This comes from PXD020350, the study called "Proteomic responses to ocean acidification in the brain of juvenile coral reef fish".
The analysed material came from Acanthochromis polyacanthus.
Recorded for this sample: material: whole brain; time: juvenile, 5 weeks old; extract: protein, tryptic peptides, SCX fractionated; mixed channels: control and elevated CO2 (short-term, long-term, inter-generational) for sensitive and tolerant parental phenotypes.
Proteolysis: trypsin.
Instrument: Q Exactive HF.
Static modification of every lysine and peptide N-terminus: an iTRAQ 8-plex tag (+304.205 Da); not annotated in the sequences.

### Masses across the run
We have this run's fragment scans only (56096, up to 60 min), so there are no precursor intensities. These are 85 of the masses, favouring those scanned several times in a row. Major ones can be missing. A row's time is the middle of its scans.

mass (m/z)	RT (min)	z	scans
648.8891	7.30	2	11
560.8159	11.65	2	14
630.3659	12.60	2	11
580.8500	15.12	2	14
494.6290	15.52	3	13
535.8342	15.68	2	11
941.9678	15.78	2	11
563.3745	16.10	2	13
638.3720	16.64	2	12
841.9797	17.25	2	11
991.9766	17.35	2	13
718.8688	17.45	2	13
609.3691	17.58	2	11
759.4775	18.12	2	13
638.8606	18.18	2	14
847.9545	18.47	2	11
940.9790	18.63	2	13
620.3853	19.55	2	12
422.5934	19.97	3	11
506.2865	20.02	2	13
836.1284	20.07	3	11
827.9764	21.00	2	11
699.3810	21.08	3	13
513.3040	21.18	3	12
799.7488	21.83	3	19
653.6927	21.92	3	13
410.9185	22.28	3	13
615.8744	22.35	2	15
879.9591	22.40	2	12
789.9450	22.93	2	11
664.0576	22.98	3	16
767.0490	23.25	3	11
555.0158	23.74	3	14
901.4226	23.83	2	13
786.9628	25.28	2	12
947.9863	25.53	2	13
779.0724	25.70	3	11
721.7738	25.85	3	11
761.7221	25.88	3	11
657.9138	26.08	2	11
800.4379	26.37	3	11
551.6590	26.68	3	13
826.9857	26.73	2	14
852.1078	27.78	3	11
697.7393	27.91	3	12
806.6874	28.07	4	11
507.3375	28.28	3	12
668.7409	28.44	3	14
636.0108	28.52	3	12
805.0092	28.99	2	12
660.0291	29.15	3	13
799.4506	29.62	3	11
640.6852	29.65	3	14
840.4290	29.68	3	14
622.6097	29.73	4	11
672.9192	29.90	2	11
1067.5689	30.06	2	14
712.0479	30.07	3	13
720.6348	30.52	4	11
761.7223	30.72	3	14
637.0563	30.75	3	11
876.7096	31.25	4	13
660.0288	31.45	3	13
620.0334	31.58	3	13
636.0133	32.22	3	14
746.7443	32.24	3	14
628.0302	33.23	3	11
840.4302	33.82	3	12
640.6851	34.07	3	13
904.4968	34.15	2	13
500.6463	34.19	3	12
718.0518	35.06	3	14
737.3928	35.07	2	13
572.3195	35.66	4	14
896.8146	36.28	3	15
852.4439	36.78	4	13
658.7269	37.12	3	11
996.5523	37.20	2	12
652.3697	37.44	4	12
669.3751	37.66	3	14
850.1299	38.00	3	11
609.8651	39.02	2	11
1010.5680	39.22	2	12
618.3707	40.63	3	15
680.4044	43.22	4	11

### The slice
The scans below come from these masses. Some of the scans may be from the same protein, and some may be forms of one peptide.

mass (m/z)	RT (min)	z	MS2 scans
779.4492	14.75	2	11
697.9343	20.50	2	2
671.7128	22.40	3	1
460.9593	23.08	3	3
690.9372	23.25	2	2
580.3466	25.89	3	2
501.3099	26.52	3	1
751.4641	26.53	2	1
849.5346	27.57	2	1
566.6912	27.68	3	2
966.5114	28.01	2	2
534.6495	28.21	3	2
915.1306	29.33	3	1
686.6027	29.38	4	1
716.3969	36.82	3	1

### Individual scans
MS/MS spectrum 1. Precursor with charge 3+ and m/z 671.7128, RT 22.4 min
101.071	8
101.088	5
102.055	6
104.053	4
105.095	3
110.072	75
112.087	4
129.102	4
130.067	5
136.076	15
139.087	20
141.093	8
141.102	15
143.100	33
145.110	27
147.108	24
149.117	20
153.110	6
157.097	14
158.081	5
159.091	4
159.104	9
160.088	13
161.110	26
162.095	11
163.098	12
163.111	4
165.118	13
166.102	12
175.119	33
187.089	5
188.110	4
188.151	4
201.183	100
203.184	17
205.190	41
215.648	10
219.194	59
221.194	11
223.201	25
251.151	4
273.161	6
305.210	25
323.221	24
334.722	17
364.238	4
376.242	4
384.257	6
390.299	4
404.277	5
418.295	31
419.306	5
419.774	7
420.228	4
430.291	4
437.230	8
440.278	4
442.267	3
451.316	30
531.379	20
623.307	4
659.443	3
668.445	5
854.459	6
Best hit: LLHVAVSDVNDDVRR isolated at M+1
P(correct): 0.99
Peak identities: 110.072 immonium H, 112.087 immonium R-NH3, 175.119 y1, 215.648 y3^2, 273.161 y4^2, 305.210 cleaved tag, 334.722 b3^2, 384.257 b4^2, 390.299 a1, 418.295 b1, 419.774 b5^2, 430.291 y3, 437.230 y7^2, 531.379 b2, 623.307 y11^2, 668.445 b3

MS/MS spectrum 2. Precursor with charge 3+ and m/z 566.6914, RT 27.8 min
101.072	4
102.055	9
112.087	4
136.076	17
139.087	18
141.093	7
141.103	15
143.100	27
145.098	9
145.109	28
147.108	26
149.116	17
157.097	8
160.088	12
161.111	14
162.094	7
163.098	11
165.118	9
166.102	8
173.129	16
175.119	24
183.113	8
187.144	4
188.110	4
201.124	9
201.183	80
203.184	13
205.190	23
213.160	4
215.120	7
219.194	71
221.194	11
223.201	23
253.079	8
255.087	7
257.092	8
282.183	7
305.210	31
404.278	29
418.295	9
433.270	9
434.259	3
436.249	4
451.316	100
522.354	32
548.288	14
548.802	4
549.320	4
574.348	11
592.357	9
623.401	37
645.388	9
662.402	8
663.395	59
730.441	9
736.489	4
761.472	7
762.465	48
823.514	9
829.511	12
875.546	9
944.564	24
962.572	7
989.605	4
Best hit: VSTAVLSITAK
P(correct): 0.99
Peak identities: 305.210 cleaved tag, 404.278 b1, 451.316 y1, 522.354 y2, 574.348 b3-H2O, 592.357 b3, 623.401 y3, 645.388 b4-H2O, 663.395 b4, 736.489 y4, 762.465 b5, 823.514 y5, 875.546 b6, 944.564 b7-H2O, 962.572 b7

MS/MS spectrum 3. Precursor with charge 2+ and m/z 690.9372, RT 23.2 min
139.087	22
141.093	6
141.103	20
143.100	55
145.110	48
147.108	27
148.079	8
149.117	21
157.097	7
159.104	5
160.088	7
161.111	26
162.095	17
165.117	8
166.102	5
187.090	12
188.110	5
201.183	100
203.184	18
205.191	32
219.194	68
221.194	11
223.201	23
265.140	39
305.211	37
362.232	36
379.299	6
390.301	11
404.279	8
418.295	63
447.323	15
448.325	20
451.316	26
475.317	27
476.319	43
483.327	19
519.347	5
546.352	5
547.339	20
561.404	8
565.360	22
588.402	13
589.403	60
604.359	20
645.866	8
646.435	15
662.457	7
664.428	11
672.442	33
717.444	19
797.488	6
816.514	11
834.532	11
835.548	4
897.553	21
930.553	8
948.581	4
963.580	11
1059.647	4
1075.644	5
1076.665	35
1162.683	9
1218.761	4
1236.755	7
Best hit: LEGIVNK
P(correct): 0.99
Peak identities: 305.211 cleaved tag, 390.301 a1, 418.295 b1, 451.316 y1, 519.347 a2, 547.339 b2, 565.360 y2, 604.359 b3, 664.428 y3, 717.444 b4, 816.514 b5, 834.532 y5, 930.553 b6, 963.580 y6

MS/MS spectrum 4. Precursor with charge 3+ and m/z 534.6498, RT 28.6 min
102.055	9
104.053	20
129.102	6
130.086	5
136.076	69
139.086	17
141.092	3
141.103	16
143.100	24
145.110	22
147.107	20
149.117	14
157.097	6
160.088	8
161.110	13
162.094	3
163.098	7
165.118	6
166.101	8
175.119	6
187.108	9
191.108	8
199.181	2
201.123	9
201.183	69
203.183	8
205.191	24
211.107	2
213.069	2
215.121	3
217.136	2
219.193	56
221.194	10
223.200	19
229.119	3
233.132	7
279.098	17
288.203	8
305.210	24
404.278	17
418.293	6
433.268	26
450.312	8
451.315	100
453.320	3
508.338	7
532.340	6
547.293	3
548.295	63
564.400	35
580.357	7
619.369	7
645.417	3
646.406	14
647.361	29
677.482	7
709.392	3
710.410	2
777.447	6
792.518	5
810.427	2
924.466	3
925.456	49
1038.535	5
Best hit: QDVYDLLK
P(correct): 0.99
Peak identities: 136.076 immonium Y, 201.123 int(DL-CO), 229.119 int(DL), 279.098 int(YD), 305.210 cleaved tag, 433.268 b1, 451.315 y1, 548.295 b2, 564.400 y2, 619.369 a3, 647.361 b3, 677.482 y3, 810.427 b4, 925.456 b5, 1038.535 b6

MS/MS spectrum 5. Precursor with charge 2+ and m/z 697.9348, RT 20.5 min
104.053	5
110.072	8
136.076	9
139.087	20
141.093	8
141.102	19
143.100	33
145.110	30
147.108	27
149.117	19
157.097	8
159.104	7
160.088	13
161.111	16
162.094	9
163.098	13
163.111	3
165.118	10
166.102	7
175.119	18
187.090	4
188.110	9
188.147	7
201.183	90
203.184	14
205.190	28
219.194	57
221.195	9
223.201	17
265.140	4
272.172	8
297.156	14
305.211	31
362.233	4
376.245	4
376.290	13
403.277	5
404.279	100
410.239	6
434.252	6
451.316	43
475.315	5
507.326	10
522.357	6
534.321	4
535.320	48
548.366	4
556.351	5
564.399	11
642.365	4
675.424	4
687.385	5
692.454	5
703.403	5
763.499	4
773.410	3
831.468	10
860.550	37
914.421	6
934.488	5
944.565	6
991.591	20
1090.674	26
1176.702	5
Best hit: VMPAQLK
P(correct): 0.99
Peak identities: 104.053 immonium M, 297.156 int(PAQ), 305.211 cleaved tag, 376.290 a1, 404.279 b1, 410.239 int(PAQL), 451.316 y1, 507.326 a2, 535.320 b2, 564.399 y2, 675.424 y3-NH3, 692.454 y3, 703.403 b4, 763.499 y4, 831.468 b5, 860.550 y5, 944.565 b6, 991.591 y6

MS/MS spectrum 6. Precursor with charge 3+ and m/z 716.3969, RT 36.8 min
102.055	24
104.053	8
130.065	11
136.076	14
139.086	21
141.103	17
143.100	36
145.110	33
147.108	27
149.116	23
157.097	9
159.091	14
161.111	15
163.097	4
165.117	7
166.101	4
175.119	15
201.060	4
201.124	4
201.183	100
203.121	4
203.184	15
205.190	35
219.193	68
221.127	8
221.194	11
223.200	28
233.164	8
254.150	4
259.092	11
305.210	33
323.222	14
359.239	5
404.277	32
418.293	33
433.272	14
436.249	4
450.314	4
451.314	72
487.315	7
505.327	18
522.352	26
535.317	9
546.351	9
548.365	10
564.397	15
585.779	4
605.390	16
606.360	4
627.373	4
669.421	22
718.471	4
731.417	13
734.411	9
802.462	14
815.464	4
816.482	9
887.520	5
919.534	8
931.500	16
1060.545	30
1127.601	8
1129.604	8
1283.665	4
Best hit: LSPEAEEVATFFAK
P(correct): 0.98
Peak identities: 102.055 immonium E, 305.210 cleaved tag, 418.293 b1, 451.314 y1, 487.315 b2-H2O, 505.327 b2, 522.352 y2, 535.317 y7-H2O^2, 669.421 y3, 731.417 b4, 802.462 b5, 816.482 y4, 931.500 b6, 1060.545 b7

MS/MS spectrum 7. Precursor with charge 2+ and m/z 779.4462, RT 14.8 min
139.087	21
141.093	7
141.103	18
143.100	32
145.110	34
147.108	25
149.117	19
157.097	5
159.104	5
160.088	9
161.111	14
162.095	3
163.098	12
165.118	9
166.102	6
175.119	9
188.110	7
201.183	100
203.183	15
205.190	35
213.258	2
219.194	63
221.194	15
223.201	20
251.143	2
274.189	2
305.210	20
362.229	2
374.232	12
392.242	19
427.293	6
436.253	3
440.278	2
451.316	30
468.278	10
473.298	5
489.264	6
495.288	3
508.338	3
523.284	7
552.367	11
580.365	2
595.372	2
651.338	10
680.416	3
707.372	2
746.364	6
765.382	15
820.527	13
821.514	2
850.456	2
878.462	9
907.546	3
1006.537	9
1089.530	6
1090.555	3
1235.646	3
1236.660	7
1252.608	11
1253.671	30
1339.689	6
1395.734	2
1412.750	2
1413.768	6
Best hit: SMQNLQTK
P(correct): 0.99
Peak identities: 305.210 cleaved tag, 392.242 b1, 451.316 y1, 495.288 a2, 523.284 b2, 552.367 y2, 651.338 b3, 680.416 y3, 765.382 b4, 878.462 b5, 907.546 y5, 1006.537 b6, 1090.555 b7-NH3

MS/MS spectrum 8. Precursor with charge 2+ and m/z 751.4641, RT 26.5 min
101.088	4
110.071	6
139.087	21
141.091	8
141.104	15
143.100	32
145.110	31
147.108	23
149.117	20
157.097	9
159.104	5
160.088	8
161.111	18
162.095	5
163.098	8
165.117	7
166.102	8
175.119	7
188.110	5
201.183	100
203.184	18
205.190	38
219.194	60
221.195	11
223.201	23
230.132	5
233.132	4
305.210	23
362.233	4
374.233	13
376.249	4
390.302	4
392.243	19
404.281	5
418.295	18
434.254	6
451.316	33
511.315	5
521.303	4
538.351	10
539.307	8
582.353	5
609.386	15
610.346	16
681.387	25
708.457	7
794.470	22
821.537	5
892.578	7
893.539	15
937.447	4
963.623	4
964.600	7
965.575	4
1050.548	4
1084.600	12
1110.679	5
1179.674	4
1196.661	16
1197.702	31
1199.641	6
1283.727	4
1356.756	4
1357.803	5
Best hit: SFAALVASK
P(correct): 0.99
Peak identities: 305.210 cleaved tag, 392.243 b1, 451.316 y1, 511.315 a2, 521.303 b2-H2O, 538.351 y2, 539.307 b2, 582.353 a3, 609.386 y3, 610.346 b3, 681.387 b4, 708.457 y4, 794.470 b5, 821.537 y5, 892.578 y6, 893.539 b6, 963.623 y7, 1110.679 y8

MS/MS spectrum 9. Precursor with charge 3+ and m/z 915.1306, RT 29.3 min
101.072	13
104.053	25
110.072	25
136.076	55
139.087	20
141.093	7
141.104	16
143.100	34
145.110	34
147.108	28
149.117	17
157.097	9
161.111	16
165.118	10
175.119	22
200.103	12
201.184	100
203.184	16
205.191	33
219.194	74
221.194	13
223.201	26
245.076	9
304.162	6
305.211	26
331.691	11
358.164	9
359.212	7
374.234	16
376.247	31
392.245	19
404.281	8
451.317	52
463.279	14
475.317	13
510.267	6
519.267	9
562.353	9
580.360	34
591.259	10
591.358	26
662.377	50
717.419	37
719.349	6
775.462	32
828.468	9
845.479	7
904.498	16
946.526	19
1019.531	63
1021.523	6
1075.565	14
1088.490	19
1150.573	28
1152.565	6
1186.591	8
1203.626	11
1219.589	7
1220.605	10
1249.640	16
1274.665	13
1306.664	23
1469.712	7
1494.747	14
Best hit: SAQAIEDMVGYAQETQHEK
P(correct): 0.99
Peak identities: 101.072 immonium Q, 104.053 immonium M, 110.072 immonium H, 136.076 immonium Y, 157.097 int(VG), 200.103 int(AQ), 245.076 int(ED), 305.211 cleaved tag, 359.212 y3^2, 392.245 b1, 451.317 y1, 463.279 b2, 562.353 y2-H2O, 580.360 y2, 662.377 b4, 717.419 y3, 775.462 b5, 845.479 y4, 904.498 b6, 946.526 y5, 1019.531 b7, 1075.565 y6, 1150.573 b8, 1186.591 y7-NH3, 1203.626 y7, 1249.640 b9, 1274.665 y8, 1306.664 b10, 1469.712 b11, 1494.747 y10

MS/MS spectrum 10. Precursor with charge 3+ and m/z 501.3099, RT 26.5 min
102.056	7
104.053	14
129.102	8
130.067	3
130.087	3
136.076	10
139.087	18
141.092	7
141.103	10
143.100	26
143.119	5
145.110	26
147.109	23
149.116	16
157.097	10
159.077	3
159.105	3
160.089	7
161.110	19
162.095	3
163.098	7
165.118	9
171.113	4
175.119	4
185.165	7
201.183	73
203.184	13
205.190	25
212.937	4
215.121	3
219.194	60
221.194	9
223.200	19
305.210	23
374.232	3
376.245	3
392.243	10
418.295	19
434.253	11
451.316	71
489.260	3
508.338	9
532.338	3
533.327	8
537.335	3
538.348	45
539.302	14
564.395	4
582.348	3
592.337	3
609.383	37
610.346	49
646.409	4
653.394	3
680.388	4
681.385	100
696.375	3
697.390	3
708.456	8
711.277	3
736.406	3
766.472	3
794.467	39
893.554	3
Same neutral mass as scan 8, in a different charge state and at about the same time. Recurring here: scan 8's b1, b3, b4, b5, y1, y2, y3 and y4.
Best hit: SFAALVASK
P(correct): 0.99
Peak identities: 305.210 cleaved tag, 392.243 b1, 451.316 y1, 538.348 y2, 582.348 a3, 592.337 b3-H2O, 609.383 y3, 610.346 b3, 681.385 b4, 708.456 y4, 766.472 a5, 794.467 b5

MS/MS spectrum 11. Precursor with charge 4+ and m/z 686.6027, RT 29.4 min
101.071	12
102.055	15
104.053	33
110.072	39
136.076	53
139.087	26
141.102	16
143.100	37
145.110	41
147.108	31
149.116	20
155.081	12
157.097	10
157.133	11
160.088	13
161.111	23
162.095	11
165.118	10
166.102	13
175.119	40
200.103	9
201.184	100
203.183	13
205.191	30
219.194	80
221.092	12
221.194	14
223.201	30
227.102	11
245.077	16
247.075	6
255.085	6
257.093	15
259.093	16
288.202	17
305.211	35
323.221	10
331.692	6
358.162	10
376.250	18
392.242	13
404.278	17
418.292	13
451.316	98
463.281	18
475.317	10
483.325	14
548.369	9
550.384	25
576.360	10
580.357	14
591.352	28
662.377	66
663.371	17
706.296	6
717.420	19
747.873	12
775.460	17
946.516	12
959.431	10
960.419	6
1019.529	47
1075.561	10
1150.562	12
The same neutral mass as scan 9, in a different charge state and at about the same time. Shared peaks include scan 9's b5, b7, b8, y1, y2, y3, y5 and y6.
Best hit: SAQAIEDMVGYAQETQHEK
P(correct): 0.99
Peak identities: 101.071 immonium Q, 102.055 immonium E, 104.053 immonium M, 110.072 immonium H, 136.076 immonium Y, 305.211 cleaved tag, 358.162 int(IED), 392.242 b1, 451.316 y1, 463.281 b2, 580.357 y2, 662.377 b4, 717.420 y3, 747.873 y10^2, 775.460 b5, 946.516 y5, 1019.529 b7, 1075.561 y6, 1150.562 b8

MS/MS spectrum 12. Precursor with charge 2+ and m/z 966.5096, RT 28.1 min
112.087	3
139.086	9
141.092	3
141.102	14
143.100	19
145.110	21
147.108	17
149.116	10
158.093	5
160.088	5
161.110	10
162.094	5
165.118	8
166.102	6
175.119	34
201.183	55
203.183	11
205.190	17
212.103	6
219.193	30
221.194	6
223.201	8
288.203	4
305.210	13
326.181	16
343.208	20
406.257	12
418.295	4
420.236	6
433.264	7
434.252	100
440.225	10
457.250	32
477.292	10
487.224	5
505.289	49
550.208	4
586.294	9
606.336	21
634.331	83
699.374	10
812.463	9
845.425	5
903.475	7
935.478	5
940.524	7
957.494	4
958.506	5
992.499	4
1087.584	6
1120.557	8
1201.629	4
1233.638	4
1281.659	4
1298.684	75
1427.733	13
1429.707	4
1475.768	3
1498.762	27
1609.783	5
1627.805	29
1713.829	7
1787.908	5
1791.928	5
Best hit: EAEPNFQLLENPAR
P(correct): 0.99
Peak identities: 112.087 immonium R-NH3, 158.093 y1-NH3, 175.119 y1, 212.103 int(PN), 305.210 cleaved tag, 326.181 y3-NH3, 343.208 y3, 406.257 a1, 434.252 b1, 440.225 y4-NH3, 457.250 y4, 477.292 a2, 505.289 b2, 586.294 y5, 606.336 a3, 634.331 b3, 699.374 y6, 812.463 y7, 845.425 b5, 940.524 y8, 957.494 parent-H2O^2, 992.499 b6, 1087.584 y9, 1120.557 b7, 1201.629 y10, 1233.638 b8, 1281.659 y11-NH3, 1298.684 y11, 1427.733 y12, 1475.768 b10, 1498.762 y13

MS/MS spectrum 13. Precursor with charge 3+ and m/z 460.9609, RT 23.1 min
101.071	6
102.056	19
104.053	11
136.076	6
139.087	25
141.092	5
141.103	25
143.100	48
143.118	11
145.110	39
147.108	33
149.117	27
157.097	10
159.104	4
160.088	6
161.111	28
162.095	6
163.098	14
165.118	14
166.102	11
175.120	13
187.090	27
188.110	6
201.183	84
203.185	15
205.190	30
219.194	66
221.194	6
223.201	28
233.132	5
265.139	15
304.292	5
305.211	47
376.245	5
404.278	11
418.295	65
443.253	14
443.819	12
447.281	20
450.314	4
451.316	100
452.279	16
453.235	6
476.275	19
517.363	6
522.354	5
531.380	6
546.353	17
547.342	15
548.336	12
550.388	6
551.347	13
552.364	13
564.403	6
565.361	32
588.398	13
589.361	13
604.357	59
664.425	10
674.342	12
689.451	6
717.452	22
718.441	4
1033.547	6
The same neutral mass as scan 3, at another charge and at about the same time. The peaks in common include that scan's b1, b2, b3, b4, y1, y2 and y3.
Best hit: LEGIVNK
P(correct): 0.99
Peak identities: 102.056 immonium E, 305.211 cleaved tag, 418.295 b1, 451.316 y1, 547.342 b2, 548.336 y2-NH3, 565.361 y2, 604.357 b3, 664.425 y3, 689.451 a4, 717.452 b4

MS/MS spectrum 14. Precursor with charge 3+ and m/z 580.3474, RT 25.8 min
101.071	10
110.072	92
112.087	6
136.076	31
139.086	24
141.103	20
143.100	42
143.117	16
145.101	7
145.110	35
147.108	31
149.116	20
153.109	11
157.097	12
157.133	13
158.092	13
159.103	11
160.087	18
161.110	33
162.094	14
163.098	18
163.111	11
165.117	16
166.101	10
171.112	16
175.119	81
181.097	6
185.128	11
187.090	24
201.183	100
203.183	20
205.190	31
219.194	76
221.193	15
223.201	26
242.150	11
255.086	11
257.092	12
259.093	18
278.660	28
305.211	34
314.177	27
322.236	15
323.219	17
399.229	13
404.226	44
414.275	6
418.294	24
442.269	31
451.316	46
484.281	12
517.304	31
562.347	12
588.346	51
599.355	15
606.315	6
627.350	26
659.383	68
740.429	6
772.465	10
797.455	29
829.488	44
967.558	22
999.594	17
Best hit: HGGALGLGLAALGTAR
P(correct): 0.99
Peak identities: 110.072 immonium H, 112.087 immonium R-NH3, 143.117 int(LG-CO), 157.133 int(AL-CO), 158.092 y1-NH3, 171.112 int(LG), 175.119 y1, 185.128 int(AL), 242.150 int(GAL), 278.660 b3^2, 305.211 cleaved tag, 314.177 b4^2, 399.229 b6^2, 404.226 y4, 414.275 a1, 442.269 b1, 484.281 b8^2, 517.304 y5, 588.346 y6, 599.355 a4, 627.350 b4, 659.383 y7, 740.429 b5, 772.465 y8, 797.455 b6, 829.488 y9, 967.558 b8, 999.594 y11

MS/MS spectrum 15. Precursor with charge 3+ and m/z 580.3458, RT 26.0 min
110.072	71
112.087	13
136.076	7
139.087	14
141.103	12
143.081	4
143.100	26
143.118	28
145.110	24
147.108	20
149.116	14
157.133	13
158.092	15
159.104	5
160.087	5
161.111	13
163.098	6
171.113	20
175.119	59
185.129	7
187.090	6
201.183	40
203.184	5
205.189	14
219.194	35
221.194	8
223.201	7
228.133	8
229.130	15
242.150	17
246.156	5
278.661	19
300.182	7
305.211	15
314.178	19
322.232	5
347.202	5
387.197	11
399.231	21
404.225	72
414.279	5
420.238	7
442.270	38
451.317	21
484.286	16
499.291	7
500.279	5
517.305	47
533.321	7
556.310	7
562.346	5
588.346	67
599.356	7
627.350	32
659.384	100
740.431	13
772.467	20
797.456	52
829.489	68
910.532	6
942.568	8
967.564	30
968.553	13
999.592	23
The same precursor as scan 14 and at about the same time. Shared peaks include that scan's y1, y4, y5, y6, y7, y8, y9 and y11.
Best hit: HGGALGLGLAALGTAR
P(correct): 0.99
Peak identities: 110.072 immonium H, 112.087 immonium R-NH3, 143.081 int(AA), 143.118 int(LG-CO), 157.133 int(AL-CO), 158.092 y1-NH3, 171.113 int(LG), 175.119 y1, 185.129 int(AL), 228.133 int(GLG), 229.130 y2-NH3, 242.150 int(GAL), 246.156 y2, 278.661 b3^2, 305.211 cleaved tag, 314.178 b4^2, 347.202 y3, 387.197 y4-NH3, 399.231 b6^2, 404.225 y4, 414.279 a1, 442.270 b1, 484.286 b8^2, 499.291 b2, 500.279 y5-NH3, 517.305 y5, 556.310 b3, 588.346 y6, 599.356 a4, 627.350 b4, 659.384 y7, 740.431 b5, 772.467 y8, 797.456 b6, 829.489 y9, 910.532 b7, 942.568 y10, 967.564 b8, 999.592 y11

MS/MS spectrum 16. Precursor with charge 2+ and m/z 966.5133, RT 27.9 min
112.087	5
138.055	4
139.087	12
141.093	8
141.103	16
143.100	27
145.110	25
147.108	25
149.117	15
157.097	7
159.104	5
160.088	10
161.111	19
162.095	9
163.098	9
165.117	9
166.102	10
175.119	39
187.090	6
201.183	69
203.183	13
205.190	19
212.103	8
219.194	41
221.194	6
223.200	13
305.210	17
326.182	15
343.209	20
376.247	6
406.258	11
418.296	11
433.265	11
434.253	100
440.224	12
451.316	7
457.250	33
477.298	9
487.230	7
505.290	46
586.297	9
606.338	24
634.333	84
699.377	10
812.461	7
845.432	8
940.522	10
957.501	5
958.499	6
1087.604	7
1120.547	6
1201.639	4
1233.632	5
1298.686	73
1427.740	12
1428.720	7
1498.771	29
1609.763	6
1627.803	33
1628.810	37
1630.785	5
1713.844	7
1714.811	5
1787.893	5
Same precursor as scan 12 and at about the same time. The peaks in common include scan 12's y6, y7, y8, y9, y10, y11, y12 and y13.
Best hit: EAEPNFQLLENPAR
P(correct): 0.99
Peak identities: 112.087 immonium R-NH3, 175.119 y1, 212.103 int(PN), 326.182 y3-NH3, 343.209 y3, 406.258 a1, 434.253 b1, 440.224 y4-NH3, 457.250 y4, 477.298 a2, 487.230 int(PNFQ), 505.290 b2, 586.297 y5, 606.338 a3, 634.333 b3, 699.377 y6, 812.461 y7, 845.432 b5, 940.522 y8, 957.501 parent-H2O^2, 1087.604 y9, 1120.547 b7, 1201.639 y10, 1233.632 b8, 1298.686 y11, 1427.740 y12, 1498.771 y13

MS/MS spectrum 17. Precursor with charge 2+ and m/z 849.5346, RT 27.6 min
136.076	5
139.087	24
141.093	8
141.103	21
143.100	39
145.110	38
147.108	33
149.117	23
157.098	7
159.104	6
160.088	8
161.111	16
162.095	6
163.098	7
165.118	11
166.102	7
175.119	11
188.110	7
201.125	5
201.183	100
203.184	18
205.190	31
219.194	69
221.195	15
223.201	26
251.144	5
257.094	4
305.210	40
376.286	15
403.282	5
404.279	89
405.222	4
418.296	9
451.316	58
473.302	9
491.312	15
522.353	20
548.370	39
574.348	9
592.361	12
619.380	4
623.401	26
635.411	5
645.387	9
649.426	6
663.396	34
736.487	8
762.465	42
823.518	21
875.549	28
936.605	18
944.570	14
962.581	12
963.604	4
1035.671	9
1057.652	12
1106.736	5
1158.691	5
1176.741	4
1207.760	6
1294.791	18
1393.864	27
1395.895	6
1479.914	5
Same neutral mass as scan 2, at another charge and at about the same time. Recurring here: that scan's b5, b6, b7, y1, y2, y3, y4 and y5.
Best hit: VSTAVLSITAK
P(correct): 0.99
Peak identities: 201.125 int(LS), 305.210 cleaved tag, 376.286 a1, 404.279 b1, 451.316 y1, 473.302 b2-H2O, 491.312 b2, 522.353 y2, 574.348 b3-H2O, 592.361 b3, 623.401 y3, 645.387 b4-H2O, 663.396 b4, 736.487 y4, 762.465 b5, 823.518 y5, 875.549 b6, 936.605 y6, 944.570 b7-H2O, 962.581 b7, 1035.671 y7, 1057.652 b8-H2O, 1158.691 b9-H2O, 1207.760 y9, 1294.791 y10

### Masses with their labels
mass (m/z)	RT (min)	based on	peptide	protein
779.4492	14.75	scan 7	SMQNLQTK	DNA topoisomerase I (A0A3Q1FMS5)
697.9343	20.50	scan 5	VMPAQLK	26S proteasome non-ATPase regulatory subunit 1 (A0A3Q1EYW1)
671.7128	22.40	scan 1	LLHVAVSDVNDDVRR isolated at M+1	26S proteasome non-ATPase regulatory subunit 1 (A0A3Q1EYW1)
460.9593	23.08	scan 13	LEGIVNK	26S proteasome non-ATPase regulatory subunit 1 (A0A3Q1EYW1)
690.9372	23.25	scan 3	LEGIVNK	26S proteasome non-ATPase regulatory subunit 1 (A0A3Q1EYW1)
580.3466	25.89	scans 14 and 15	HGGALGLGLAALGTAR	26S proteasome non-ATPase regulatory subunit 1 (A0A3Q1EYW1)
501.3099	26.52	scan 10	SFAALVASK	26S proteasome non-ATPase regulatory subunit 1 (A0A3Q1EYW1)
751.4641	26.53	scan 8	SFAALVASK	26S proteasome non-ATPase regulatory subunit 1 (A0A3Q1EYW1)
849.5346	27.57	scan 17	VSTAVLSITAK	26S proteasome non-ATPase regulatory subunit 1 (A0A3Q1EYW1)
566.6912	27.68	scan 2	VSTAVLSITAK	26S proteasome non-ATPase regulatory subunit 1 (A0A3Q1EYW1)
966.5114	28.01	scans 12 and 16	EAEPNFQLLENPAR	26S proteasome non-ATPase regulatory subunit 1 (A0A3Q1EYW1)
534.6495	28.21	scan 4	QDVYDLLK	26S proteasome non-ATPase regulatory subunit 1 (A0A3Q1EYW1)
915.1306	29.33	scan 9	SAQAIEDMVGYAQETQHEK	26S proteasome non-ATPase regulatory subunit 1 (A0A3Q1EYW1)
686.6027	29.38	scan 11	SAQAIEDMVGYAQETQHEK	26S proteasome non-ATPase regulatory subunit 1 (A0A3Q1EYW1)
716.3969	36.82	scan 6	LSPEAEEVATFFAK	DNA topoisomerase I (A0A3Q1FMS5)

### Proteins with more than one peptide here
- Scans 1, 2, 3, 4, 5, 8, 9, 10, 11, 12, 13, 14, 15, 16 and 17: 9 peptides of 26S proteasome non-ATPase regulatory subunit 1 (A0A3Q1EYW1). These scans cover residues 58-66, 131-137, 476-499, 526-544, 603-617, 829-839 and 878-898 of its 961 residues.
- Scans 6 and 7: 2 peptides of DNA topoisomerase I (A0A3Q1FMS5). These scans cover residues 237-250 and 631-638 of its 753 residues.